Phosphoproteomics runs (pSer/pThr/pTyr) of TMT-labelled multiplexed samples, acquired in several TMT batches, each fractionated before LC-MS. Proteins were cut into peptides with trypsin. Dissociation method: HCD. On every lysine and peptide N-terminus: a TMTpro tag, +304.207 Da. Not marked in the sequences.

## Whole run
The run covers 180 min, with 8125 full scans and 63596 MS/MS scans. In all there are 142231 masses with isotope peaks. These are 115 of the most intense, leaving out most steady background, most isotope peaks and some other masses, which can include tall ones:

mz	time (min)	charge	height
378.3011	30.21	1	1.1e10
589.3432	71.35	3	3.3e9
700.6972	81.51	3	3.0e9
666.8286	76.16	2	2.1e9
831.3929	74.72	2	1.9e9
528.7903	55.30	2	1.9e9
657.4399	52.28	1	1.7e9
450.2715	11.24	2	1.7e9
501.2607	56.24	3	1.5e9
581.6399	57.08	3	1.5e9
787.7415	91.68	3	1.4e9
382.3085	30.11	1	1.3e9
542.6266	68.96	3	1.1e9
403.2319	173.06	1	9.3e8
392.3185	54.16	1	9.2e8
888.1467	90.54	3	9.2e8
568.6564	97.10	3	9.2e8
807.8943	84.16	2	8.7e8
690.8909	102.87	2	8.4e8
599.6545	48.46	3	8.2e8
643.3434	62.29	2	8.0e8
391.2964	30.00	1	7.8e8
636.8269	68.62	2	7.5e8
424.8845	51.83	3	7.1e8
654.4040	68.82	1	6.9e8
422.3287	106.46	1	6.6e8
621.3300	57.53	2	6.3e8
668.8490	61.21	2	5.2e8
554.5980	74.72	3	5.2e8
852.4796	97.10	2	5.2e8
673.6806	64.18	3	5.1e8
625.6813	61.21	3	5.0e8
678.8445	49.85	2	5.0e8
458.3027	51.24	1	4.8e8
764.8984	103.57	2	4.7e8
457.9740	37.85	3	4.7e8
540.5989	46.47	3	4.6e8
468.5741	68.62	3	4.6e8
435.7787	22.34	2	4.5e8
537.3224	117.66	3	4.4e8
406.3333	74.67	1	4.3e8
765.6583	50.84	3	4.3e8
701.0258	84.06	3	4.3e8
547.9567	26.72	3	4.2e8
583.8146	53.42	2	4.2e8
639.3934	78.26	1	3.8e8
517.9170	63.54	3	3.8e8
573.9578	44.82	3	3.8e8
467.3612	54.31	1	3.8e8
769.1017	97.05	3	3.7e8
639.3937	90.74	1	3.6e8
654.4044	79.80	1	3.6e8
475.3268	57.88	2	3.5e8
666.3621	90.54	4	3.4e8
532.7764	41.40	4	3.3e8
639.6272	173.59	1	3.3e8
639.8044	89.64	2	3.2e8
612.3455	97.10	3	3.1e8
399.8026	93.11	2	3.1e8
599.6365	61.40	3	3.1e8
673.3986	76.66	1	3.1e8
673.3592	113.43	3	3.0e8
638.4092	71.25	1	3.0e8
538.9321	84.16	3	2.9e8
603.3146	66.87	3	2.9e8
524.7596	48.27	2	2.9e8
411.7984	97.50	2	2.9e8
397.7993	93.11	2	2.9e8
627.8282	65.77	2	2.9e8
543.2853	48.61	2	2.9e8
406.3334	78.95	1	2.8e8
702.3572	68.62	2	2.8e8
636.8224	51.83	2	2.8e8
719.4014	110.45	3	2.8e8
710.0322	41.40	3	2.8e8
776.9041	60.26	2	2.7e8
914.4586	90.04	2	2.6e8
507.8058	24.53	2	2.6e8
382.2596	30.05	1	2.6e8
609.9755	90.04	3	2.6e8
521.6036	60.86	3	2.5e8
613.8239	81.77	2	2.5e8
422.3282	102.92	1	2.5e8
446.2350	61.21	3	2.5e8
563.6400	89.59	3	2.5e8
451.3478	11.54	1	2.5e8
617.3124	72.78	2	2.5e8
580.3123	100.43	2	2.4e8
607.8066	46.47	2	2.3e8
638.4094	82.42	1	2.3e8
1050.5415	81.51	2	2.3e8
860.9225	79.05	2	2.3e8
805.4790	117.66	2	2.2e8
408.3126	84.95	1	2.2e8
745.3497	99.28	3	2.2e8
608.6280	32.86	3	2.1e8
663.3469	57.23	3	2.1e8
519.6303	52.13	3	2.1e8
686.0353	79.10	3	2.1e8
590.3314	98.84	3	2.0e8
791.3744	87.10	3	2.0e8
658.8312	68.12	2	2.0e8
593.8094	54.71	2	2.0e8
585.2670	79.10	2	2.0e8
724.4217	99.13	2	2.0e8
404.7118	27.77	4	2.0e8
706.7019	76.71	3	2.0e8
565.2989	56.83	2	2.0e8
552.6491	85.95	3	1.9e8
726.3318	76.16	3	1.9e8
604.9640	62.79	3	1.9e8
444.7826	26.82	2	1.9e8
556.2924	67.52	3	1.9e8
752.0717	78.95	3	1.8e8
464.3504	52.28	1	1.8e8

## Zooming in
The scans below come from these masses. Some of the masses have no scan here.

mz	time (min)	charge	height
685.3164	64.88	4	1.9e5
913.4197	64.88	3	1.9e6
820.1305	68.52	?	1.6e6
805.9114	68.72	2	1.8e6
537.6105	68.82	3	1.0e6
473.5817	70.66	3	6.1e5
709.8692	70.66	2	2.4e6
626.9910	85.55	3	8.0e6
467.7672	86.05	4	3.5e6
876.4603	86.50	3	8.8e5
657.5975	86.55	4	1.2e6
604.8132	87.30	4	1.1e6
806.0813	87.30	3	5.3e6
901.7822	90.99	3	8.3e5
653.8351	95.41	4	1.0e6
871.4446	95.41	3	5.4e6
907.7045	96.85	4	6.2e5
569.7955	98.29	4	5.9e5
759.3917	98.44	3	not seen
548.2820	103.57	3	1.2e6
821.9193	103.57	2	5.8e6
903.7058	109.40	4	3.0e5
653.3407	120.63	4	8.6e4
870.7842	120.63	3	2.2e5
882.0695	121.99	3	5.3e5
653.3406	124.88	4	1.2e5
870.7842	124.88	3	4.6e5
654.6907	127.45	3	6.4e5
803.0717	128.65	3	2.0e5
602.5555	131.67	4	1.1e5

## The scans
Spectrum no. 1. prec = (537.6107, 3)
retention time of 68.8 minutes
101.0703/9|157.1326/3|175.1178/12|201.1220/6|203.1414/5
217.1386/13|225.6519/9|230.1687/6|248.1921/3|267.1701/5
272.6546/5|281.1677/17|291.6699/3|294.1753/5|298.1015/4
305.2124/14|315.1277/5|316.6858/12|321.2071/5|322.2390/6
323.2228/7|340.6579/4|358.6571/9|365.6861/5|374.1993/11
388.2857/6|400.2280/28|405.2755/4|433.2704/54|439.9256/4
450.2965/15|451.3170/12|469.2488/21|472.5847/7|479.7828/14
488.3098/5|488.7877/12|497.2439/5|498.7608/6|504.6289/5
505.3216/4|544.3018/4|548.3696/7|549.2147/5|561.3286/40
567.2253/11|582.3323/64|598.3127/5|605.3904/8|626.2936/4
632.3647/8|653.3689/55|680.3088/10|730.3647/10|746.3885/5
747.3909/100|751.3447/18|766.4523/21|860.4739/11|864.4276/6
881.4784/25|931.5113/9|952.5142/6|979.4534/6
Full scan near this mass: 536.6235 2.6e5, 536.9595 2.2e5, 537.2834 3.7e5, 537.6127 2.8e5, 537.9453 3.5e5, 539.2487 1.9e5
Best candidate: QQADLALS[+79.9663]PQR (confident, 99%)
Assigned peaks:
* 101.0703 = Imm-Q
* 175.1178 = y1
* 291.6699 = y5-H3PO4 2+
* 305.2124 = cleaved tag
* 315.1277 = internal QAD
* 340.6579 = y5 2+
* 400.2280 = y3
* 405.2755 = a1
* 433.2704 = b1
* 469.2488 = y4-H3PO4
* 544.3018 = b2-NH3
* 549.2147 = y4-H2O
* 561.3286 = b2
* 567.2253 = y4
* 582.3323 = y5-H3PO4
* 632.3647 = b3
* 653.3689 = y6-H3PO4
* 680.3088 = y5
* 730.3647 = b4-NH3
* 747.3909 = b4
* 751.3447 = y6
* 766.4523 = y7-H3PO4
* 860.4739 = b5
* 864.4276 = y7
* 881.4784 = y8-H3PO4
* 931.5113 = b6
* 952.5142 = y9-H3PO4
* 979.4534 = y8

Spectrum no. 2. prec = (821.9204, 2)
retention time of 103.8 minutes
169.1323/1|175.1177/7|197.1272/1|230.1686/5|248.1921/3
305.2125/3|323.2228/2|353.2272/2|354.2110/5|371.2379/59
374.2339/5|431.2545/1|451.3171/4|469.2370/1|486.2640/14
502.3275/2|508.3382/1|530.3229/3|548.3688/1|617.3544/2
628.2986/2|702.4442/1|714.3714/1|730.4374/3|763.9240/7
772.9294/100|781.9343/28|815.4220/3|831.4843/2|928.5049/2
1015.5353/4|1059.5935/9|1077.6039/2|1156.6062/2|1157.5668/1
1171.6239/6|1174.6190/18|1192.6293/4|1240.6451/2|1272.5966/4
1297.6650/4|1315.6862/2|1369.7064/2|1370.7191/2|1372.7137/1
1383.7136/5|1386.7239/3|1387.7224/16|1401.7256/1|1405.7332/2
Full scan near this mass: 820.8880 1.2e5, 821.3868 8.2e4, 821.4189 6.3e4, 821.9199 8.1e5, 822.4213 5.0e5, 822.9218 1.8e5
Best candidate: S[+79.9663]GVSITIDDPVR (confident, 99%)
Assigned peaks:
* 169.1323 = internal PV-CO
* 175.1177 = y1
* 197.1272 = internal PV
* 305.2125 = cleaved tag
* 353.2272 = y3-H2O
* 354.2110 = y3-NH3
* 371.2379 = y3
* 431.2545 = b2-H3PO4
* 469.2370 = y4-NH3
* 486.2640 = y4
* 530.3229 = b3-H3PO4
* 617.3544 = b4-H3PO4
* 628.2986 = b3
* 714.3714 = y6
* 730.4374 = b5-H3PO4
* 772.9294 = p-H3PO4 2+
* 815.4220 = y7
* 831.4843 = b6-H3PO4
* 928.5049 = y8
* 1015.5353 = y9
* 1059.5935 = b8-H3PO4
* 1157.5668 = b8
* 1171.6239 = y11
* 1174.6190 = b9-H3PO4
* 1272.5966 = b9

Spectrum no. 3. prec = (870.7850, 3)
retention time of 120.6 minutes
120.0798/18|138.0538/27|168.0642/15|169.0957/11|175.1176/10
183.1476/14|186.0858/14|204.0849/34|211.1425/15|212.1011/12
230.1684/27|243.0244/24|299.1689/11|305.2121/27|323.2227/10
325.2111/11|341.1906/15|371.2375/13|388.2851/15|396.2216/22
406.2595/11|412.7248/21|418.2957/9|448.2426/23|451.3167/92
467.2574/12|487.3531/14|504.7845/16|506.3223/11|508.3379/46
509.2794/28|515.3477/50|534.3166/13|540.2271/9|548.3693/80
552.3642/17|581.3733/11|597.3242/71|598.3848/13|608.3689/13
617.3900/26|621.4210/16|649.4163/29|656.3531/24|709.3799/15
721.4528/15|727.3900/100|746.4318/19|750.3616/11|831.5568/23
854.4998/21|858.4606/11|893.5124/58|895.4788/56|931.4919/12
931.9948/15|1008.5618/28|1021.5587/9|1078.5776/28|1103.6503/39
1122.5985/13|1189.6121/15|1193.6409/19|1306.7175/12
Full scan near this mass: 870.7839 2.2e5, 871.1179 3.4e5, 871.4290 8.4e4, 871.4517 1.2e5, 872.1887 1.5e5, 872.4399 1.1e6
Best candidate: TYSAPAINAIQGGAFES[+79.9663]PK (confident, 98%)
Assigned peaks:
* 120.0798 = Imm-F
* 169.0957 = internal AP
* 186.0858 = internal NA
* 299.1689 = internal AIN
* 305.2121 = cleaved tag
* 396.2216 = internal PAIN
* 406.2595 = b1
* 451.3167 = y1
* 467.2574 = internal PAINA
* 548.3693 = y2
* 617.3900 = y3-H3PO4
* 656.3531 = b3
* 709.3799 = b4-H2O
* 727.3900 = b4
* 746.4318 = y4-H3PO4
* 895.4788 = b6
* 1008.5618 = b7
* 1021.5587 = y7-H3PO4
* 1078.5776 = y8-H3PO4
* 1122.5985 = b8
* 1193.6409 = b9
* 1306.7175 = b10

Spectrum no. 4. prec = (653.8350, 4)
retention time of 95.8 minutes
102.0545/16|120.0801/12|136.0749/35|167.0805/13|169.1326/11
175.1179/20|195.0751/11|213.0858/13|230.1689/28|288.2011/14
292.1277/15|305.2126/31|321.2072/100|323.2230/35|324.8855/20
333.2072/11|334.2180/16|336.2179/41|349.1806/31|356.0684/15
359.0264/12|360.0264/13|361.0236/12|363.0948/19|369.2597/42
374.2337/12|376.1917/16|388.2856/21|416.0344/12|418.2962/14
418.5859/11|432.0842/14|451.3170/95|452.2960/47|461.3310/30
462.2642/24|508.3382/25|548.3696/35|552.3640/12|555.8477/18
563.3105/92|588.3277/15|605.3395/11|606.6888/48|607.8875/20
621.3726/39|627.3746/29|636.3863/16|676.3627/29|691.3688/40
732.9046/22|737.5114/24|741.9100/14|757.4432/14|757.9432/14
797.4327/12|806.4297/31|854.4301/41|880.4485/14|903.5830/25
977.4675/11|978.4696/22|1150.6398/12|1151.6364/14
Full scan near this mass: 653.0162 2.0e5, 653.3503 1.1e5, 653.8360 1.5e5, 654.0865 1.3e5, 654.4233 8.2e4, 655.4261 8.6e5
Best candidate: KPS[+79.9663]PPSSLEM[+15.9949]YQTLSSR (confident, 98%)
Assigned peaks:
* 102.0545 = Imm-E
* 136.0749 = Imm-Y
* 175.1179 = y1
* 305.2126 = cleaved tag
* 349.1806 = y3
* 369.2597 = b1 2+
* 452.2960 = b3-H3PO4 2+
* 462.2642 = y4
* 563.3105 = y5
* 676.3627 = b7-H2O 2+
* 691.3688 = y6
* 732.9046 = b8-H2O 2+
* 737.5114 = b1
* 741.9100 = b8 2+
* 757.4432 = b9-H3PO4 2+
* 757.9432 = b9-H3PO4 2+ M+1
* 797.4327 = b9-H2O 2+
* 806.4297 = b9 2+
* 854.4301 = y7
* 903.5830 = b3-H3PO4

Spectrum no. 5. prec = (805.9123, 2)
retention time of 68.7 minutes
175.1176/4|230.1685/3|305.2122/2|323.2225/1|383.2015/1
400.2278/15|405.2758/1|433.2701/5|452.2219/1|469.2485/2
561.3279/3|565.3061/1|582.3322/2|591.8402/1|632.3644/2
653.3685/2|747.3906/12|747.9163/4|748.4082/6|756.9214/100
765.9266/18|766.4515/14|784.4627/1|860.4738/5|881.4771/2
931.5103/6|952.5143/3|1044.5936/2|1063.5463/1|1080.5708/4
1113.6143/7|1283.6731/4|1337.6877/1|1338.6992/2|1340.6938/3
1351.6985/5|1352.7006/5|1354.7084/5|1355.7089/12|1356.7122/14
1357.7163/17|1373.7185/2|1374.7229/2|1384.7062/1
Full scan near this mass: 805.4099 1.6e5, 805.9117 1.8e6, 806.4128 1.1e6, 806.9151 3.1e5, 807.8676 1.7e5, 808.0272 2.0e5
Same neutral mass as scan 1, in a different charge state and at about the same time. Recurring here: scan 1's b1, b2, b3, b4, b5, b6, y1 and y3.
Best candidate: QQADLALS[+79.9663]PQR (confident, 99%)
Assigned peaks:
* 175.1176 = y1
* 305.2122 = cleaved tag
* 383.2015 = y3-NH3
* 400.2278 = y3
* 405.2758 = a1
* 433.2701 = b1
* 469.2485 = y4-H3PO4
* 561.3279 = b2
* 582.3322 = y5-H3PO4
* 632.3644 = b3
* 653.3685 = y6-H3PO4
* 747.3906 = b4
* 756.9214 = p-H3PO4 2+
* 766.4515 = y7-H3PO4
* 860.4738 = b5
* 881.4771 = y8-H3PO4
* 931.5103 = b6
* 952.5143 = y9-H3PO4
* 1044.5936 = b7
* 1080.5708 = y10-H3PO4
* 1113.6143 = b8-H3PO4

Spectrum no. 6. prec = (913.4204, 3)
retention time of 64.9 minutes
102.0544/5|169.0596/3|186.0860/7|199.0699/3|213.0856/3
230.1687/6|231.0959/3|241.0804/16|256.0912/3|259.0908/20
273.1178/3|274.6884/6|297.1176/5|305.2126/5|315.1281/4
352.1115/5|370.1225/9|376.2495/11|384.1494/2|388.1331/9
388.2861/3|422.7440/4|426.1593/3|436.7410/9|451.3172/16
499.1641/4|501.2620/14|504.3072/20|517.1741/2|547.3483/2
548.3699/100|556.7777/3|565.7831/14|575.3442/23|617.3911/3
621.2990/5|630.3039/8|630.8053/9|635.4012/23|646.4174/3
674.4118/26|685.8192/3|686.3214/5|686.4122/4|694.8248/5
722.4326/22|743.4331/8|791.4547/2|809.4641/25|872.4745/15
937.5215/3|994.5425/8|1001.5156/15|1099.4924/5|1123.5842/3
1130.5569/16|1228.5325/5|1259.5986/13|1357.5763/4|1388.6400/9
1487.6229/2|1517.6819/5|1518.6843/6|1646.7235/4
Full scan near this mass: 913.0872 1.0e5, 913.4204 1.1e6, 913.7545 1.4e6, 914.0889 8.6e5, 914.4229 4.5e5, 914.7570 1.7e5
Best candidate: AQAVS[+79.9663]EEEEEEEGQSSSPK (confident, 99%)
Assigned peaks:
* 102.0544 = Imm-E
* 186.0860 = internal GQ
* 231.0959 = internal EE-CO
* 241.0804 = internal EE-H2O
* 259.0908 = internal EE
* 273.1178 = internal GQS
* 274.6884 = y2 2+
* 297.1176 = internal EGQ-H2O
* 305.2126 = cleaved tag
* 315.1281 = internal EGQ
* 370.1225 = internal EEE-H2O
* 376.2495 = b1
* 388.1331 = internal EEE
* 451.3172 = y1
* 504.3072 = b2
* 517.1741 = internal EEEE
* 547.3483 = a3
* 548.3699 = y2
* 575.3442 = b3
* 617.3911 = y3-H2O
* 635.4012 = y3
* 646.4174 = a4
* 674.4118 = b4
* 722.4326 = y4
* 743.4331 = b5-H3PO4
* 791.4547 = y5-H2O
* 809.4641 = y5
* 872.4745 = b6-H3PO4
* 937.5215 = y6
* 994.5425 = y7
* 1001.5156 = b7-H3PO4
* 1099.4924 = b7
* 1123.5842 = y8
* 1130.5569 = b8-H3PO4
* 1228.5325 = b8
* 1259.5986 = b9-H3PO4
* 1357.5763 = b9
* 1388.6400 = b10-H3PO4
* 1517.6819 = b11-H3PO4
* 1518.6843 = b11-H3PO4 M+1
* 1646.7235 = b12-H3PO4

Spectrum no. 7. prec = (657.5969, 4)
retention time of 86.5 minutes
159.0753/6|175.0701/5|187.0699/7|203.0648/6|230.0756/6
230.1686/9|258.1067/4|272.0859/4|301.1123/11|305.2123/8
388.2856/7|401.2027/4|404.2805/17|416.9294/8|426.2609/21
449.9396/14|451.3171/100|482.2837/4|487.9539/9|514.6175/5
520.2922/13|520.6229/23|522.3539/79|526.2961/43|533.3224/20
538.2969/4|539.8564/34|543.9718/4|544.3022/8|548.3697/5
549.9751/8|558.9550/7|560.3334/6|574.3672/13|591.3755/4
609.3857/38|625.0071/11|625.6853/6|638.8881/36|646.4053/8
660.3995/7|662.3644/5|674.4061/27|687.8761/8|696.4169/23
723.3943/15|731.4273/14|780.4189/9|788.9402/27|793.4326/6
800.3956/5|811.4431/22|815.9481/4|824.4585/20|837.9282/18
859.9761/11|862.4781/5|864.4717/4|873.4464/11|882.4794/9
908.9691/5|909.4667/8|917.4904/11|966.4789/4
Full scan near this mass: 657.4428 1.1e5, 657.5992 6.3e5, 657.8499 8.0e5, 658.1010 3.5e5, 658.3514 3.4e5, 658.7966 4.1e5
Best candidate: VELKS[+79.9663]EANDAADSSAK (confident, 99%)
Assigned peaks:
* 159.0753 = internal SA
* 175.0701 = internal SS
* 187.0699 = internal DA
* 203.0648 = internal DS
* 230.0756 = internal ND
* 258.1067 = internal DAA
* 301.1123 = internal AND
* 305.2123 = cleaved tag
* 404.2805 = b1
* 451.3171 = y1
* 522.3539 = y2
* 533.3224 = b2
* 539.8564 = b4 2+
* 574.3672 = b5-H3PO4 2+
* 591.3755 = y3-H2O
* 609.3857 = y3
* 638.8881 = b6-H3PO4 2+
* 646.4053 = b3
* 674.4061 = b7-H3PO4 2+
* 687.8761 = b6 2+
* 696.4169 = y4
* 723.3943 = b7 2+
* 731.4273 = b8-H3PO4 2+
* 780.4189 = b8 2+
* 788.9402 = b9-H3PO4 2+
* 793.4326 = y5-H2O
* 811.4431 = y5
* 824.4585 = b10-H3PO4 2+
* 837.9282 = b9 2+
* 859.9761 = b11-H3PO4 2+
* 864.4717 = y6-H2O
* 873.4464 = b10 2+
* 882.4794 = y6
* 908.9691 = b11 2+
* 909.4667 = b11 2+ M+1
* 917.4904 = b12-H3PO4 2+
* 966.4789 = b12 2+

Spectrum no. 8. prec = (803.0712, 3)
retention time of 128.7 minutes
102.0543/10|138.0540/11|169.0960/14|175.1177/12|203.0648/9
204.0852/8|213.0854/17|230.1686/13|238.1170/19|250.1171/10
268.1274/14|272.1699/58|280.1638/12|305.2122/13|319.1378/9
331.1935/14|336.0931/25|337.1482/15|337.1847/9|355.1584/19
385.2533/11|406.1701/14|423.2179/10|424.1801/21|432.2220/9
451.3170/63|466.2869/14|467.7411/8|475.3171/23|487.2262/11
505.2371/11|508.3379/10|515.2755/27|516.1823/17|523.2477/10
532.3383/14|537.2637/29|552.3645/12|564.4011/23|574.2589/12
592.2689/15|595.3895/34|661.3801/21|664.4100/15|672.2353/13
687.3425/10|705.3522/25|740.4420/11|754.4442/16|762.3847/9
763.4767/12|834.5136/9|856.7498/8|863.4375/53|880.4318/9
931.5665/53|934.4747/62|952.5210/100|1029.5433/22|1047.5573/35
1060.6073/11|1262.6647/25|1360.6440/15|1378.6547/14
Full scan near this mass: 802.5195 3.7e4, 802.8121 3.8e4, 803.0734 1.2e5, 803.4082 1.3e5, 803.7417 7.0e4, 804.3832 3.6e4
Best candidate: GLGESDALDSEPAVS[+79.9663]PLLPR (confident, 99%)
Assigned peaks:
* 102.0543 = Imm-E
* 169.0960 = internal PA
* 175.1177 = y1
* 203.0648 = internal SD
* 272.1699 = y2
* 305.2122 = cleaved tag
* 385.2533 = y3
* 466.2869 = y9-H3PO4 2+
* 475.3171 = b2
* 515.2755 = y9 2+
* 532.3383 = b3
* 595.3895 = y5
* 661.3801 = b4
* 664.4100 = y6-H3PO4
* 762.3847 = y6
* 763.4767 = y7-H3PO4
* 834.5136 = y8-H3PO4
* 863.4375 = b6
* 931.5665 = y9-H3PO4
* 934.4747 = b7
* 1029.5433 = y9
* 1047.5573 = b8
* 1060.6073 = y10-H3PO4
* 1262.6647 = y12-H3PO4
* 1360.6440 = y12
* 1378.6547 = b11

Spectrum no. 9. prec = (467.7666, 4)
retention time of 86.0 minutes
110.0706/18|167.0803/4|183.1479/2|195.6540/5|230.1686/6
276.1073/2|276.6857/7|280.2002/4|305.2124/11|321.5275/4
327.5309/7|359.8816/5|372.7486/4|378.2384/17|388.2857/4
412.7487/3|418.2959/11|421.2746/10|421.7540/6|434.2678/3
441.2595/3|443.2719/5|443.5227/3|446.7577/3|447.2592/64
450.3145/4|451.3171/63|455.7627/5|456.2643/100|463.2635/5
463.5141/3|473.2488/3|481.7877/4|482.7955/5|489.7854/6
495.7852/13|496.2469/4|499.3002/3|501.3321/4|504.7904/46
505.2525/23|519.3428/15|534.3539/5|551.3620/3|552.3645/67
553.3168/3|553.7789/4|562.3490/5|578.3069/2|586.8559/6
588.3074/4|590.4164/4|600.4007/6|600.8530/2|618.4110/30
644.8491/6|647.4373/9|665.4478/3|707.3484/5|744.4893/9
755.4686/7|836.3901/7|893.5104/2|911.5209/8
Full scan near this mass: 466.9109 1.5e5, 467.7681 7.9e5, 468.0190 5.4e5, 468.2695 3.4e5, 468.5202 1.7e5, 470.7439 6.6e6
Best candidate: ITVHSS[+79.9663]PPLTK (leaning, 80%); else ITVHS[+79.9663]SPPLTK (doubtful, 20%)
Assigned peaks (first sequence):
* 110.0706 = Imm-H
* 276.6857 = y2 2+
* 305.2124 = cleaved tag
* 372.7486 = y4-H2O 2+
* 378.2384 = b4 2+
* 412.7487 = b5-H2O 2+
* 418.2959 = b1
* 421.2746 = y5-H2O 2+
* 421.7540 = b5 2+
* 443.2719 = p-H3PO4 4+
* 443.5227 = p-H3PO4 4+ M+1
* 451.3171 = y1
* 456.2643 = b6-H3PO4 2+
* 463.2635 = p-H2O 4+
* 463.5141 = p-NH3 4+
* 496.2469 = b6-H2O 2+
* 501.3321 = b2-H2O
* 504.7904 = b7-H3PO4 2+
* 505.2525 = b6 2+
* 519.3428 = b2
* 534.3539 = y2-H2O
* 552.3645 = y2
* 553.3168 = b8-H3PO4 2+
* 553.7789 = b7 2+
* 590.4164 = a3
* 600.4007 = b3-H2O
* 618.4110 = b3
* 647.4373 = y3-H2O
* 665.4478 = y3
* 744.4893 = y4-H2O
* 755.4686 = b4
* 911.5209 = b6-H3PO4

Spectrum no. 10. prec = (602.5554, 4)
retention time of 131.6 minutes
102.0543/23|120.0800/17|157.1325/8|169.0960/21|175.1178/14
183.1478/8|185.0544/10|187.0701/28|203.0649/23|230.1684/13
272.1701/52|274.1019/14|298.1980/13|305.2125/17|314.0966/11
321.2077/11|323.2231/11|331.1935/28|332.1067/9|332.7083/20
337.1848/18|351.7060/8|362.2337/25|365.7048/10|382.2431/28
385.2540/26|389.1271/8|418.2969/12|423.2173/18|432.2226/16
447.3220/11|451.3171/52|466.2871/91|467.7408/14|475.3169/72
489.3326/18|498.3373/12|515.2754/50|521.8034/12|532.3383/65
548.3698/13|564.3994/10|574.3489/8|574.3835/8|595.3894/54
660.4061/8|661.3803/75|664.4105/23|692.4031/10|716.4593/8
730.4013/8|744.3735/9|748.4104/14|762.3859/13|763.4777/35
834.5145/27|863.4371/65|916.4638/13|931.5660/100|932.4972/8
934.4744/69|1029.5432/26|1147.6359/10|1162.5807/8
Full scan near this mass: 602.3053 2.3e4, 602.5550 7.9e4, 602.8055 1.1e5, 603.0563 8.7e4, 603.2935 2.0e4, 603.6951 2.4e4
Same neutral mass as scan 8, in a different charge state, but 3 min later. Recurring here: that scan's b7, y1, y2, y3, y5, y6, y9 and y9 2+.
Best candidate: GLGESDALDSEPAVS[+79.9663]PLLPR (confident, 99%)
Assigned peaks:
* 102.0543 = Imm-E
* 169.0960 = internal PA
* 175.1178 = y1
* 185.0544 = internal SD-H2O
* 187.0701 = internal GE
* 203.0649 = internal SD
* 272.1701 = y2
* 274.1019 = internal GES
* 298.1980 = y5 2+
* 305.2125 = cleaved tag
* 314.0966 = internal ESD-H2O
* 332.1067 = internal ESD
* 332.7083 = y6-H3PO4 2+
* 362.2337 = b1
* 382.2431 = y7-H3PO4 2+
* 385.2540 = y3
* 389.1271 = internal GESD
* 447.3220 = a2
* 466.2871 = y9-H3PO4 2+
* 475.3169 = b2
* 498.3373 = y4
* 515.2754 = y9 2+
* 532.3383 = b3
* 595.3894 = y5
* 661.3803 = b4
* 664.4105 = y6-H3PO4
* 730.4013 = b5-H2O
* 744.3735 = y6-H2O
* 748.4104 = b5
* 762.3859 = y6
* 763.4777 = y7-H3PO4
* 834.5145 = y8-H3PO4
* 863.4371 = b6
* 916.4638 = b7-H2O
* 931.5660 = y9-H3PO4
* 932.4972 = y8
* 934.4744 = b7
* 1029.5432 = y9
* 1147.6359 = y11-H3PO4
* 1162.5807 = b9

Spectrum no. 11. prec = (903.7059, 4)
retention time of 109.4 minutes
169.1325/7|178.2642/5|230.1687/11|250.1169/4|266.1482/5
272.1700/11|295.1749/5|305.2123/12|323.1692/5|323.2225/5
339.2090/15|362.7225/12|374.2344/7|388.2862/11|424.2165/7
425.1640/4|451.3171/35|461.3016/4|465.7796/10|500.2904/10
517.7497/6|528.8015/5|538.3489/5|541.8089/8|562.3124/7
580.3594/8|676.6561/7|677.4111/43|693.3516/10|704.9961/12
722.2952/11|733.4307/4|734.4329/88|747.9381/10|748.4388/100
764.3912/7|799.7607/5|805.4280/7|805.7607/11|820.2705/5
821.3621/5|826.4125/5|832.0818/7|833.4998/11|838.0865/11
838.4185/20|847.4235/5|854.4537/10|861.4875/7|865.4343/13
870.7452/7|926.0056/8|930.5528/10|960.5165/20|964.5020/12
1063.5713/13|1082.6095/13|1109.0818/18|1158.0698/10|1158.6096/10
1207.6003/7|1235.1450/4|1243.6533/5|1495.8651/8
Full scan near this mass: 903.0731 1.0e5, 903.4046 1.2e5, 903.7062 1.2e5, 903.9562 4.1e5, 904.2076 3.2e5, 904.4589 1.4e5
Best candidate: GEAMATVVKPEES[+79.9663]PAEVTS[+79.9663]PVGPEK (confident, 98%)
Assigned peaks:
* 305.2123 = cleaved tag
* 339.2090 = y3 2+
* 451.3171 = y1
* 465.7796 = y6 2+
* 500.2904 = y7-H3PO4 2+
* 562.3124 = b3
* 580.3594 = y2
* 677.4111 = y3
* 693.3516 = b4
* 734.4329 = y4
* 748.4388 = b9 2+
* 764.3912 = b5
* 833.4998 = y5
* 847.4235 = b6-H2O
* 861.4875 = b11 2+
* 865.4343 = b6
* 926.0056 = b12 2+
* 930.5528 = y6
* 960.5165 = b13-H3PO4 2+
* 964.5020 = b7
* 1063.5713 = b8
* 1109.0818 = b16-H3PO4 2+
* 1158.0698 = b16 2+
* 1158.6096 = b17-H3PO4 2+
* 1207.6003 = b17 2+
* 1495.8651 = b9

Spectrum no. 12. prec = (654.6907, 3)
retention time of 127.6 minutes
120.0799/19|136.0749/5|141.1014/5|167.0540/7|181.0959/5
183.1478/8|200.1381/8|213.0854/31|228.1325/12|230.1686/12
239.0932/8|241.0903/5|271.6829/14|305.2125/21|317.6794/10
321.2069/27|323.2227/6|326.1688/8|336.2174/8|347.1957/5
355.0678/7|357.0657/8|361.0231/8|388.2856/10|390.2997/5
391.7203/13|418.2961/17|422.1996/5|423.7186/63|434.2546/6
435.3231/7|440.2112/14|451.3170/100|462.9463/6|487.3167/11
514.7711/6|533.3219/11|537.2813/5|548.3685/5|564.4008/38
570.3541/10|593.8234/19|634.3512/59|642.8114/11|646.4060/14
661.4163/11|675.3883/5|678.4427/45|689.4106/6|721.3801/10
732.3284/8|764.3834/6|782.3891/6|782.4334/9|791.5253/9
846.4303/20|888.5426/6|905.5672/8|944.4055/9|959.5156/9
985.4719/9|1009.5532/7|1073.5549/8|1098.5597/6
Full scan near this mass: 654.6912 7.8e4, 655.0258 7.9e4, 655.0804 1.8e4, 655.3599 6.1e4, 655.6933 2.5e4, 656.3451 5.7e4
Best candidate: IS[+79.9663]M[+15.9949]PDLNLNLK (confident, 99%)
Assigned peaks:
* 200.1381 = internal LN-CO
* 213.0854 = internal PD
* 228.1325 = internal LN
* 305.2125 = cleaved tag
* 326.1688 = internal PDL
* 390.2997 = a1
* 418.2961 = b1
* 440.2112 = internal PDLN
* 451.3170 = y1
* 487.3167 = b2-H3PO4
* 564.4008 = y2
* 634.3512 = b3-H3PO4
* 661.4163 = y3-NH3
* 678.4427 = y3
* 732.3284 = b3
* 791.5253 = y4
* 846.4303 = b5-H3PO4
* 888.5426 = y5-NH3
* 905.5672 = y5
* 944.4055 = b5
* 959.5156 = b6-H3PO4
* 1073.5549 = b7-H3PO4

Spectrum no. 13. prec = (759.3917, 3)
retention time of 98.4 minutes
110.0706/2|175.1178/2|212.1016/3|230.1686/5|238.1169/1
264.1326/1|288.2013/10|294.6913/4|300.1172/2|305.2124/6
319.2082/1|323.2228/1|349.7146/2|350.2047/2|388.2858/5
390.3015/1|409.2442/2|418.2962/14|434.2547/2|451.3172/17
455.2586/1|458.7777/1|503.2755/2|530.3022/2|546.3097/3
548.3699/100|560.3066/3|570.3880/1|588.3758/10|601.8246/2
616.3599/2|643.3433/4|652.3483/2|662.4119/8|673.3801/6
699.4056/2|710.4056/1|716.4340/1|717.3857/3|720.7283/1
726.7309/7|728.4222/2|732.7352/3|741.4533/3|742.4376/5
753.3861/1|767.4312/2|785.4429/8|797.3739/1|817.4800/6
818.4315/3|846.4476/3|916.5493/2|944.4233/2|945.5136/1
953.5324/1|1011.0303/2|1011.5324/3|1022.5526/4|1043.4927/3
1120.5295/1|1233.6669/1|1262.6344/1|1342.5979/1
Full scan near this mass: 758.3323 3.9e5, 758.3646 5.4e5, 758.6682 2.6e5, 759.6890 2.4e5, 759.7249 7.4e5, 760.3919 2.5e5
Best candidate: ES[+79.9663]LTEVSETVTQHK (fairly confident, 95%)
Assigned peaks:
* 110.0706 = Imm-H
* 294.6913 = y2 2+
* 305.2124 = cleaved tag
* 350.2047 = y3-NH3 2+
* 409.2442 = y4 2+
* 434.2547 = b1
* 451.3172 = y1
* 458.7777 = y5 2+
* 503.2755 = b2-H3PO4
* 588.3758 = y2
* 616.3599 = b3-H3PO4
* 699.4056 = y3-NH3
* 716.4340 = y3
* 726.7309 = p-H3PO4 3+
* 753.3861 = p-H2O 3+
* 797.3739 = b4-H2O
* 817.4800 = y4
* 846.4476 = b5-H3PO4
* 916.5493 = y5
* 944.4233 = b5
* 945.5136 = b6-H3PO4
* 1043.4927 = b6
* 1233.6669 = y8
* 1262.6344 = b9-H3PO4
* 1342.5979 = b9-H2O

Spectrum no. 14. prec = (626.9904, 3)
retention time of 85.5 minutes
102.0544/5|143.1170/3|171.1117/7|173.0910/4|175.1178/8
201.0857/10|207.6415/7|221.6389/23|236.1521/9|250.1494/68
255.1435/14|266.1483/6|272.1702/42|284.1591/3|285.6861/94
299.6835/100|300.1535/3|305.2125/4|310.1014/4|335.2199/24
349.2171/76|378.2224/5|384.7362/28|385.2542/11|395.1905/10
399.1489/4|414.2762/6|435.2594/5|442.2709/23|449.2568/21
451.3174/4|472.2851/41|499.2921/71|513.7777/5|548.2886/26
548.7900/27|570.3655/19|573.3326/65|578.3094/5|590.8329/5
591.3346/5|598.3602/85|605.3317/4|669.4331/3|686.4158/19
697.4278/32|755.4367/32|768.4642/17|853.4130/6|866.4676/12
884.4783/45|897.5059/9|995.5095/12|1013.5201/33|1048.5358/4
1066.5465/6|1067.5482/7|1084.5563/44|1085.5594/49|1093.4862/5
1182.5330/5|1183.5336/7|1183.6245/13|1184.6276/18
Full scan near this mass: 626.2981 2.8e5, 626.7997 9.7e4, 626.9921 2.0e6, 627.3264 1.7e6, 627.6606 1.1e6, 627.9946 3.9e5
Best candidate: HGVVAEES[+79.9663]LTSLPR (confident, 99%)
Assigned peaks:
* 102.0544 = Imm-E
* 143.1170 = internal VA-CO
* 171.1117 = internal VA
* 173.0910 = internal AE-CO
* 175.1178 = y1
* 201.0857 = internal AE
* 221.6389 = b1 2+
* 250.1494 = b2 2+
* 255.1435 = y2-NH3
* 272.1702 = y2
* 299.6835 = b3 2+
* 300.1535 = internal VAE
* 305.2125 = cleaved tag
* 349.2171 = b4 2+
* 378.2224 = y7-H3PO4 2+
* 384.7362 = b5 2+
* 385.2542 = y3
* 414.2762 = a1
* 442.2709 = b1
* 449.2568 = b6 2+
* 472.2851 = y4
* 499.2921 = b2
* 513.7777 = b7 2+
* 548.2886 = b8-H3PO4 2+
* 548.7900 = b8-H3PO4 2+ M+1
* 570.3655 = a3
* 573.3326 = y5
* 598.3602 = b3
* 669.4331 = a4
* 686.4158 = y6
* 697.4278 = b4
* 755.4367 = y7-H3PO4
* 768.4642 = b5
* 853.4130 = y7
* 884.4783 = y8-H3PO4
* 897.5059 = b6
* 1013.5201 = y9-H3PO4
* 1084.5563 = y10-H3PO4
* 1085.5594 = y10-H3PO4 M+1
* 1093.4862 = y9-H2O
* 1182.5330 = y10
* 1183.5336 = y10 M+1
* 1183.6245 = y11-H3PO4
* 1184.6276 = y11-H3PO4 M+1

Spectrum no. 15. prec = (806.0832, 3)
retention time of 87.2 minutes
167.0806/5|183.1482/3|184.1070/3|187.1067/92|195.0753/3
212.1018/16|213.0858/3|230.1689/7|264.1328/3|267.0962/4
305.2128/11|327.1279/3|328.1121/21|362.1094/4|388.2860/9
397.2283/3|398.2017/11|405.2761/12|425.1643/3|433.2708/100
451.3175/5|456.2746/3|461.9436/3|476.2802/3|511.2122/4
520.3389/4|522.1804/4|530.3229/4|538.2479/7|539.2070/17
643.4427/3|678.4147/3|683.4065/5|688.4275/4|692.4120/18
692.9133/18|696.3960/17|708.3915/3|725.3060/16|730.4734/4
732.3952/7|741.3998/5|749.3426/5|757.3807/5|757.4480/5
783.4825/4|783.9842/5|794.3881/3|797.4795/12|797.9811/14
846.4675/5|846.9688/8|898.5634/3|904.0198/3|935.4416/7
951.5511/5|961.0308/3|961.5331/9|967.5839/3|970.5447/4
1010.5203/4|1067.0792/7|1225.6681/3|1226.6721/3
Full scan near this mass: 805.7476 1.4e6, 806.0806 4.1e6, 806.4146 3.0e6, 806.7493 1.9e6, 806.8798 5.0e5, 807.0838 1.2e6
Best candidate: QPPS[+79.9663]PASKPLPDDPNPA (fairly confident, 85%)
Assigned peaks:
* 184.1070 = internal PN-CO
* 187.1067 = y2
* 212.1018 = internal PN
* 213.0858 = internal PD
* 305.2128 = cleaved tag
* 327.1279 = internal DPN
* 328.1121 = internal PDD
* 362.1094 = internal PPS[+79.9663]
* 398.2017 = y4
* 405.2761 = a1
* 425.1643 = internal PDDP
* 433.2708 = b1
* 520.3389 = internal SK
* 530.3229 = b2
* 538.2479 = internal PLPDD
* 539.2070 = internal PDDPN
* 643.4427 = internal KPL
* 688.4275 = internal PASK
* 692.4120 = b8-H3PO4 2+
* 692.9133 = b8-H3PO4 2+ M+1
* 696.3960 = b4-H3PO4
* 725.3060 = y7
* 730.4734 = internal SKPL
* 732.3952 = b8-H2O 2+
* 741.3998 = b8 2+
* 797.4795 = b10-H3PO4 2+
* 797.9811 = b10-H3PO4 2+ M+1
* 846.4675 = b10 2+
* 846.9688 = b10 2+ M+1
* 898.5634 = internal PASKPL
* 935.4416 = y9
* 961.0308 = b13-H3PO4 2+

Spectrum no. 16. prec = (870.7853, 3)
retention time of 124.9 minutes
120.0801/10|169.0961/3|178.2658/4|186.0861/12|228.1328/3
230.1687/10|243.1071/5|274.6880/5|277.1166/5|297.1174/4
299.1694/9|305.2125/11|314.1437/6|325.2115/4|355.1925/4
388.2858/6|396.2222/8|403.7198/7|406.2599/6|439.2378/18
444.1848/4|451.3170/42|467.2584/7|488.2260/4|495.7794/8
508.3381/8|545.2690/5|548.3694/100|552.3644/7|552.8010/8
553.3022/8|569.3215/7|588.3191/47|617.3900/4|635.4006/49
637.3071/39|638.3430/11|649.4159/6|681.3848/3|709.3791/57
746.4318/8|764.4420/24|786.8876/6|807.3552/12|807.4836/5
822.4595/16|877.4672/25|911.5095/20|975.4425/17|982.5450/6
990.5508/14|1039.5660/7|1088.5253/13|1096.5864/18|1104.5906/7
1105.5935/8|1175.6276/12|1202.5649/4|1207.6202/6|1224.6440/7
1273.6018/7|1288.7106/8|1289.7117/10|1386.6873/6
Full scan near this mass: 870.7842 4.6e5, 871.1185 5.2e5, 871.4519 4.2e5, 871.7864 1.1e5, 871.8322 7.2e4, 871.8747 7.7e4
The same precursor as scan 3, but 4 min later. A modification may sit on another residue here, which would move the fragments between the two sites. Recurring here: scan 3's b1, y1 and y2.
Best candidate: TYS[+79.9663]APAINAIQGGAFESPK (confident, 98%)
Assigned peaks:
* 120.0801 = Imm-F
* 169.0961 = internal AP
* 186.0861 = internal NA
* 228.1328 = internal IN
* 243.1071 = internal QGG
* 274.6880 = y2 2+
* 277.1166 = internal FE
* 299.1694 = internal AIN
* 305.2125 = cleaved tag
* 314.1437 = internal QGGA
* 396.2222 = internal PAIN
* 406.2599 = b1
* 451.3170 = y1
* 467.2584 = internal PAINA
* 548.3694 = y2
* 569.3215 = b2
* 617.3900 = y3-H2O
* 635.4006 = y3
* 638.3430 = b3-H3PO4
* 709.3791 = b4-H3PO4
* 746.4318 = y4-H2O
* 764.4420 = y4
* 807.3552 = b4
* 877.4672 = b6-H3PO4
* 911.5095 = y5
* 975.4425 = b6
* 982.5450 = y6
* 990.5508 = b7-H3PO4
* 1039.5660 = y7
* 1088.5253 = b7
* 1096.5864 = y8
* 1104.5906 = b8-H3PO4
* 1105.5935 = b8-H3PO4 M+1
* 1175.6276 = b9-H3PO4
* 1202.5649 = b8
* 1207.6202 = y9-NH3
* 1224.6440 = y9
* 1273.6018 = b9
* 1288.7106 = b10-H3PO4
* 1289.7117 = b10-H3PO4 M+1
* 1386.6873 = b10

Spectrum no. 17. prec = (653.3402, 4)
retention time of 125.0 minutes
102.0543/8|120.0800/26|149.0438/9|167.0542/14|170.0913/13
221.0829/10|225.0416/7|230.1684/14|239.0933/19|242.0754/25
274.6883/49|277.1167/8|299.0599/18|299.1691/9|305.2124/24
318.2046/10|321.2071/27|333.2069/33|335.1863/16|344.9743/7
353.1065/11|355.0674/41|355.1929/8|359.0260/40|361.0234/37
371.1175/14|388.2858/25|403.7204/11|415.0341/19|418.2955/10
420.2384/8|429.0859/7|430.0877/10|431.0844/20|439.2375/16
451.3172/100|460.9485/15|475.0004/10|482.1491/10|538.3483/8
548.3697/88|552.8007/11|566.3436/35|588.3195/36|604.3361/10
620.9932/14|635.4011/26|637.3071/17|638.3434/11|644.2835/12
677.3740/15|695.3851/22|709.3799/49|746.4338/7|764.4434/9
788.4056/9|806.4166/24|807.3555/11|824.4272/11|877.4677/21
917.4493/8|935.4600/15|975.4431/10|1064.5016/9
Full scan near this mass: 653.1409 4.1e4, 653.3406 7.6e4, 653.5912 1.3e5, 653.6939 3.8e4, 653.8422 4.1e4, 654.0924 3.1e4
Same neutral mass as scan 16, at another charge and at about the same time. Shared peaks include that scan's b4, b6, y1, y2, y2 2+, y3 and y4.
Best candidate: TYS[+79.9663]APAINAIQGGAFESPK (leaning, 65%); else T[+79.9663]YSAPAINAIQGGAFESPK (doubtful, 25%)
Assigned peaks (first sequence):
* 102.0543 = Imm-E
* 120.0800 = Imm-F
* 274.6883 = y2 2+
* 299.1691 = internal AIN
* 305.2124 = cleaved tag
* 318.2046 = y3 2+
* 451.3172 = y1
* 548.3697 = y2
* 635.4011 = y3
* 638.3434 = b3-H3PO4
* 709.3799 = b4-H3PO4
* 746.4338 = y4-H2O
* 764.4434 = y4
* 807.3555 = b4
* 877.4677 = b6-H3PO4
* 975.4431 = b6

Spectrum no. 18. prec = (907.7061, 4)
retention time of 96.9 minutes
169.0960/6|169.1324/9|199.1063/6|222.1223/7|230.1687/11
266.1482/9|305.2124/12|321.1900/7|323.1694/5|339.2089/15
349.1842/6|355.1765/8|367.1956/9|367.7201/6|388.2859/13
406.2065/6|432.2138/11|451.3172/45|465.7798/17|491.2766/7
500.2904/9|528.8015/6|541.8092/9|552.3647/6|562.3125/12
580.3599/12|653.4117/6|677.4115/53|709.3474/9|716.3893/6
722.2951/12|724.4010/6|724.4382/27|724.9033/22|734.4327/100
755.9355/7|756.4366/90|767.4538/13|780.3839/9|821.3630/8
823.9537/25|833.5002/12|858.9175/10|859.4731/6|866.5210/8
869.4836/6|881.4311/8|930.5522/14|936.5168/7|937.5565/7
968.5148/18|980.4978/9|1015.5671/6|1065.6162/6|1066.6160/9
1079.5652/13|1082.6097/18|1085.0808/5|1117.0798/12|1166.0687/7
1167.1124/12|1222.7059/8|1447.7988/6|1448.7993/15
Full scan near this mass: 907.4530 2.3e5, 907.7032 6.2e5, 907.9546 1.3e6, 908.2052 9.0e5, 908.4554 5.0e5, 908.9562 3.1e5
Relative to scan 11, the neutral mass is about 16.00 Da heavier. Shared peaks include that scan's y1, y2, y3, y3 2+, y4, y5, y6 and y6 2+. Moved by the same mass: scan 11's b4 to 709.3474, b5 to 780.3839, b6 to 881.4311, b7 to 980.4978, b8 to 1079.5652.
Best candidate: GEAM[+15.9949]ATVVKPEES[+79.9663]PAEVTS[+79.9663]PVGPEK (confident, 98%)
Assigned peaks:
* 169.0960 = internal PA
* 305.2124 = cleaved tag
* 339.2089 = y3 2+
* 367.7201 = y4 2+
* 451.3172 = y1
* 465.7798 = y6 2+
* 491.2766 = b2
* 500.2904 = y7-H3PO4 2+
* 562.3125 = b3
* 580.3599 = y2
* 677.4115 = y3
* 709.3474 = b4
* 716.3893 = b5-CH4SO
* 734.4327 = y4
* 756.4366 = b9 2+
* 780.3839 = b5
* 833.5002 = y5
* 869.4836 = b11 2+
* 881.4311 = b6
* 930.5522 = y6
* 968.5148 = b13-H3PO4 2+
* 980.4978 = b7
* 1015.5671 = b8-CH4SO
* 1079.5652 = b8
* 1117.0798 = b16-H3PO4 2+
* 1166.0687 = b16 2+

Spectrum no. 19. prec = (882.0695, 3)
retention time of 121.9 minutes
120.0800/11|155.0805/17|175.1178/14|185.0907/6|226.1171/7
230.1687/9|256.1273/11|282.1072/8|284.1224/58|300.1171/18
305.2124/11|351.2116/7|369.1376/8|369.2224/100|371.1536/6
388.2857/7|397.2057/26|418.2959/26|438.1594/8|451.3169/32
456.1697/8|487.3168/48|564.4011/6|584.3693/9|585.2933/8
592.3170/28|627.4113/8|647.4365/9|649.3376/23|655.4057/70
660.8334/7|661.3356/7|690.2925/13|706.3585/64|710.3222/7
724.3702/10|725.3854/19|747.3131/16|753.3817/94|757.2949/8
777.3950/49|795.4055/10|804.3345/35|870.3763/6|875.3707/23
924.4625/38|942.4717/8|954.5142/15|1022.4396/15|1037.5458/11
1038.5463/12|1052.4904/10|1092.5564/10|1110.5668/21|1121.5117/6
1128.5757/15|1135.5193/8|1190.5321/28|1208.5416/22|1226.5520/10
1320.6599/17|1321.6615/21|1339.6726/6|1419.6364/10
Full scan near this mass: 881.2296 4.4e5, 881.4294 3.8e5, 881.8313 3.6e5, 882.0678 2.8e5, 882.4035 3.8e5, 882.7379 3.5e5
Best candidate: IS[+79.9663]PAPSDSSPGELFAGGPGS[+79.9663]PPR (confident, 99%)
Assigned peaks:
* 120.0800 = Imm-F
* 155.0805 = internal PG
* 175.1178 = y1
* 185.0907 = internal PS
* 256.1273 = internal APS
* 282.1072 = internal PSD-H2O
* 284.1224 = internal PGE
* 300.1171 = internal PSD
* 305.2124 = cleaved tag
* 351.2116 = y3-H2O
* 369.2224 = y3
* 371.1536 = internal APSD
* 397.2057 = internal PGEL
* 418.2959 = b1
* 487.3168 = b2-H3PO4
* 584.3693 = b3-H3PO4
* 585.2933 = b2
* 592.3170 = y6-H3PO4
* 649.3376 = y7-H3PO4
* 655.4057 = b4-H3PO4
* 660.8334 = y14-H3PO4 2+
* 661.3356 = y14-H3PO4 2+ M+1
* 690.2925 = y6
* 706.3585 = y8-H3PO4
* 725.3854 = a4
* 747.3131 = y7
* 753.3817 = b4
* 777.3950 = y9-H3PO4
* 804.3345 = y8
* 875.3707 = y9
* 924.4625 = y10-H3PO4
* 954.5142 = b7-H3PO4
* 1022.4396 = y10
* 1037.5458 = y11-H3PO4
* 1038.5463 = y11-H3PO4 M+1
* 1052.4904 = b7
* 1121.5117 = b8-H2O
* 1128.5757 = b9-H3PO4
* 1135.5193 = y11
* 1208.5416 = b9-H2O
* 1226.5520 = b9
* 1320.6599 = y14-H3PO4
* 1321.6615 = y14-H3PO4 M+1

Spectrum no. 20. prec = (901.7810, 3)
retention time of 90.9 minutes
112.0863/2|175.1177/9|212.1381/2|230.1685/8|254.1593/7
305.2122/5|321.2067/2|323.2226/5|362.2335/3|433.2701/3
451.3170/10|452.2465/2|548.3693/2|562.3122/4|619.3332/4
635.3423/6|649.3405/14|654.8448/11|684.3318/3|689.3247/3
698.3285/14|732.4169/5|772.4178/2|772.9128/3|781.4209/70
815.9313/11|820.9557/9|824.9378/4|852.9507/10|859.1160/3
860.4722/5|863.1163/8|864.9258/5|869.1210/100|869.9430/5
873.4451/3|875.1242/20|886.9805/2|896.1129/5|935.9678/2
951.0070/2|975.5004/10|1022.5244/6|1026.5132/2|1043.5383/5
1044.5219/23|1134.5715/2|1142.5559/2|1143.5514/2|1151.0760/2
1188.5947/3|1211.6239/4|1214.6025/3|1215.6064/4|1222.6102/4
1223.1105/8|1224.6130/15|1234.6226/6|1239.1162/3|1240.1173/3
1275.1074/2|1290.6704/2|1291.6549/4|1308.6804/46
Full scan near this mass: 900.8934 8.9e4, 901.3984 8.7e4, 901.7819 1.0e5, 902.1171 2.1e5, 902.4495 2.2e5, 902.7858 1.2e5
Best candidate: GAEGLQDS[+79.9663]PRPPAPLQLNSSER (confident, 99%)
Assigned peaks:
* 112.0863 = Imm-R-NH3
* 175.1177 = y1
* 254.1593 = internal PR
* 305.2122 = cleaved tag
* 362.2335 = b1
* 433.2701 = b2
* 562.3122 = b3
* 619.3332 = b4
* 649.3405 = b10-H3PO4 2+
* 654.8448 = y12 2+
* 689.3247 = b10-H2O 2+
* 698.3285 = b10 2+
* 732.4169 = b5
* 772.4178 = y14-H2O 2+
* 772.9128 = y14-NH3 2+
* 781.4209 = y14 2+
* 815.9313 = y15-H3PO4 2+
* 860.4722 = b6
* 864.9258 = y15 2+
* 869.1210 = p-H3PO4 3+
* 873.4451 = y16-H3PO4 2+
* 886.9805 = b15-H3PO4 2+
* 896.1129 = p-NH3 3+
* 935.9678 = b15 2+
* 951.0070 = b16-H3PO4 2+
* 975.5004 = b7
* 1022.5244 = y19-H3PO4 2+
* 1026.5132 = y9-NH3
* 1043.5383 = y9
* 1044.5219 = b8-H3PO4
* 1211.6239 = y11
* 1290.6704 = y12-H2O
* 1291.6549 = y12-NH3
* 1308.6804 = y12

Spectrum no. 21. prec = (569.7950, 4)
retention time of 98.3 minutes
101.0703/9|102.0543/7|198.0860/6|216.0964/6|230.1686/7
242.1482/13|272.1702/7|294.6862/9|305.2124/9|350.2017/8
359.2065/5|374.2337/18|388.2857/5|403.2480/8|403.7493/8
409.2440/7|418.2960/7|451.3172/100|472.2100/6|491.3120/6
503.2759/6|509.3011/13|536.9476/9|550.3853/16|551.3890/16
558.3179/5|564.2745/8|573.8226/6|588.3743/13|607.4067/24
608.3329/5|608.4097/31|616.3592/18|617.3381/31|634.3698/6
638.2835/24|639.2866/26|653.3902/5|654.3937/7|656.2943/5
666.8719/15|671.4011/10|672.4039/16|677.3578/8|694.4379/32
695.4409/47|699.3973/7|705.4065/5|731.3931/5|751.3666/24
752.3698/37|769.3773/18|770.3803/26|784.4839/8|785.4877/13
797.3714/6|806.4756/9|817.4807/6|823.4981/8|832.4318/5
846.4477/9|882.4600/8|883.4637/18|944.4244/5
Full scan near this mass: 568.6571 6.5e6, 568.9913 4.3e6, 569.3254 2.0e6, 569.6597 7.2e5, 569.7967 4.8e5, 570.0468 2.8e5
Same neutral mass as scan 13, at another charge and at about the same time. The peaks in common include scan 13's b5, y1, y2, y4 and y4 2+.
Best candidate: ES[+79.9663]LTEVSETVTQHK (fairly confident, 90%); else ESLT[+79.9663]EVSETVTQHK (doubtful, 5%)
Assigned peaks (first sequence):
* 101.0703 = Imm-Q
* 102.0543 = Imm-E
* 305.2124 = cleaved tag
* 409.2440 = y4 2+
* 451.3172 = y1
* 503.2759 = b2-H3PO4
* 509.3011 = y6 2+
* 573.8226 = y7 2+
* 588.3743 = y2
* 608.3329 = y8-H2O 2+
* 616.3592 = b3-H3PO4
* 617.3381 = y8 2+
* 666.8719 = y9 2+
* 731.3931 = y10 2+
* 797.3714 = b4-H2O
* 817.4807 = y4
* 846.4477 = b5-H3PO4
* 944.4244 = b5

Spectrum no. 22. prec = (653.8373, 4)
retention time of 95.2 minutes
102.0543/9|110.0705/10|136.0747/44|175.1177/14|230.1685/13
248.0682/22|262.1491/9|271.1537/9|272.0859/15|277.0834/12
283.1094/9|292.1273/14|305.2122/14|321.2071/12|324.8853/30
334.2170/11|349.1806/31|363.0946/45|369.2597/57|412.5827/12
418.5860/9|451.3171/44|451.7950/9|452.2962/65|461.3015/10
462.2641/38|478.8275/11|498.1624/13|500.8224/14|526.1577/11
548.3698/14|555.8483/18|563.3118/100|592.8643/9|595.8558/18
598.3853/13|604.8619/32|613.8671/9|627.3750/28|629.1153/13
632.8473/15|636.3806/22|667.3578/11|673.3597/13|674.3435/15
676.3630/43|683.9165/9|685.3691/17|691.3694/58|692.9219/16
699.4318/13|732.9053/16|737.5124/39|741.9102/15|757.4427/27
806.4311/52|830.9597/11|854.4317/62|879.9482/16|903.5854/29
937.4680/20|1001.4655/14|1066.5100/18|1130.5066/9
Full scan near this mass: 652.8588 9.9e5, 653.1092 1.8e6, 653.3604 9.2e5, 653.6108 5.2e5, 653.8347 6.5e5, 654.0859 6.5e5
Same precursor as scan 4. Recurring here: scan 4's b8 2+, b9 2+, y1, y3, y4, y5, y6 and y7.
Best candidate: KPS[+79.9663]PPSSLEM[+15.9949]YQTLSSR (confident, 99%)
Assigned peaks:
* 102.0543 = Imm-E
* 136.0747 = Imm-Y
* 175.1177 = y1
* 262.1491 = y2
* 277.0834 = internal EM[+15.9949]
* 292.1273 = internal YQ
* 305.2122 = cleaved tag
* 349.1806 = y3
* 369.2597 = b1 2+
* 452.2962 = b3-H3PO4 2+
* 462.2641 = y4
* 500.8224 = b4-H3PO4 2+
* 563.3118 = y5
* 592.8643 = b6-H3PO4 2+
* 632.8473 = b6-H2O 2+
* 636.3806 = b7-H3PO4 2+
* 673.3597 = y6-H2O
* 674.3435 = y6-NH3
* 676.3630 = b7-H2O 2+
* 685.3691 = b7 2+
* 691.3694 = y6
* 692.9219 = b8-H3PO4 2+
* 732.9053 = b8-H2O 2+
* 737.5124 = b1
* 741.9102 = b8 2+
* 757.4427 = b9-H3PO4 2+
* 806.4311 = b9 2+
* 830.9597 = b10-H3PO4 2+
* 854.4317 = y7
* 879.9482 = b10 2+
* 903.5854 = b3-H3PO4
* 937.4680 = y8-CH4SO
* 1001.4655 = y8
* 1066.5100 = y9-CH4SO
* 1130.5066 = y9

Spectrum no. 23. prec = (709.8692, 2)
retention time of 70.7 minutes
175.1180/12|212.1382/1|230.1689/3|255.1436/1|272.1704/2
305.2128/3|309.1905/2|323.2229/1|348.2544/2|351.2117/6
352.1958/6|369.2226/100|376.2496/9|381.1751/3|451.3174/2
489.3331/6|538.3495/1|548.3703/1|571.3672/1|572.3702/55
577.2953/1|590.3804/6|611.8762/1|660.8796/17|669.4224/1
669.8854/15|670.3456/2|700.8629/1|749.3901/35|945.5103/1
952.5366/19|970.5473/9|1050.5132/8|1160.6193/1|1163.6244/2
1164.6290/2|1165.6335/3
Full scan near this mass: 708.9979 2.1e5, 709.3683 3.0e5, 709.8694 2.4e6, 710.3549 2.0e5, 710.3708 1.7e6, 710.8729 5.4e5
Best candidate: ALT[+79.9663]PPADPPR (confident, 99%)
Assigned peaks:
* 175.1180 = y1
* 255.1436 = y2-NH3
* 272.1704 = y2
* 305.2128 = cleaved tag
* 348.2544 = a1
* 351.2117 = y3-H2O
* 352.1958 = y3-NH3
* 369.2226 = y3
* 376.2496 = b1
* 381.1751 = internal PPAD
* 489.3331 = b2
* 572.3702 = b3-H3PO4
* 660.8796 = p-H3PO4 2+
* 669.4224 = b4-H3PO4
* 670.3456 = b3
* 700.8629 = p-H2O 2+
* 749.3901 = y7
* 945.5103 = y9-H3PO4
* 952.5366 = b7-H3PO4
* 1050.5132 = b7

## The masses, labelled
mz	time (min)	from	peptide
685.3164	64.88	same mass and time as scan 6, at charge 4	AQAVS[+79.9663]EEEEEEEGQSSSPK
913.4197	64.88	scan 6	AQAVS[+79.9663]EEEEEEEGQSSSPK
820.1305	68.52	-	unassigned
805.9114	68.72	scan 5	QQADLALS[+79.9663]PQR
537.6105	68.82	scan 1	QQADLALS[+79.9663]PQR
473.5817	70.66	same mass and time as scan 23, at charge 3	ALT[+79.9663]PPADPPR
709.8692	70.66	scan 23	ALT[+79.9663]PPADPPR
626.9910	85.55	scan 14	HGVVAEES[+79.9663]LTSLPR
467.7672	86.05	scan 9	ITVHSS[+79.9663]PPLTK (site uncertain)
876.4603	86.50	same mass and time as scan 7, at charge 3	VELKS[+79.9663]EANDAADSSAK
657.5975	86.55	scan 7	VELKS[+79.9663]EANDAADSSAK
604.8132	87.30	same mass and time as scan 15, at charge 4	QPPS[+79.9663]PASKPLPDDPNPA
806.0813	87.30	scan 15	QPPS[+79.9663]PASKPLPDDPNPA
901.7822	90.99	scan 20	GAEGLQDS[+79.9663]PRPPAPLQLNSSER
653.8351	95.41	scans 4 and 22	KPS[+79.9663]PPSSLEM[+15.9949]YQTLSSR
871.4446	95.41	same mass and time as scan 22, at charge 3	KPS[+79.9663]PPSSLEM[+15.9949]YQTLSSR
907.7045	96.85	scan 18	GEAM[+15.9949]ATVVKPEES[+79.9663]PAEVTS[+79.9663]PVGPEK
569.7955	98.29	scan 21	ES[+79.9663]LTEVSETVTQHK (site uncertain)
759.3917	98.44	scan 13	ES[+79.9663]LTEVSETVTQHK
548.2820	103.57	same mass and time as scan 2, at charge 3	S[+79.9663]GVSITIDDPVR
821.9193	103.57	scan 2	S[+79.9663]GVSITIDDPVR
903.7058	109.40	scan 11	GEAMATVVKPEES[+79.9663]PAEVTS[+79.9663]PVGPEK
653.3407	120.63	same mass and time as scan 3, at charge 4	TYSAPAINAIQGGAFES[+79.9663]PK
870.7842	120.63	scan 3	TYSAPAINAIQGGAFES[+79.9663]PK
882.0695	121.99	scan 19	IS[+79.9663]PAPSDSSPGELFAGGPGS[+79.9663]PPR
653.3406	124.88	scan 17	TYS[+79.9663]APAINAIQGGAFESPK (site uncertain)
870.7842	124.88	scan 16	TYS[+79.9663]APAINAIQGGAFESPK
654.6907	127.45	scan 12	IS[+79.9663]M[+15.9949]PDLNLNLK
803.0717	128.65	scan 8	GLGESDALDSEPAVS[+79.9663]PLLPR
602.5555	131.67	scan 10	GLGESDALDSEPAVS[+79.9663]PLLPR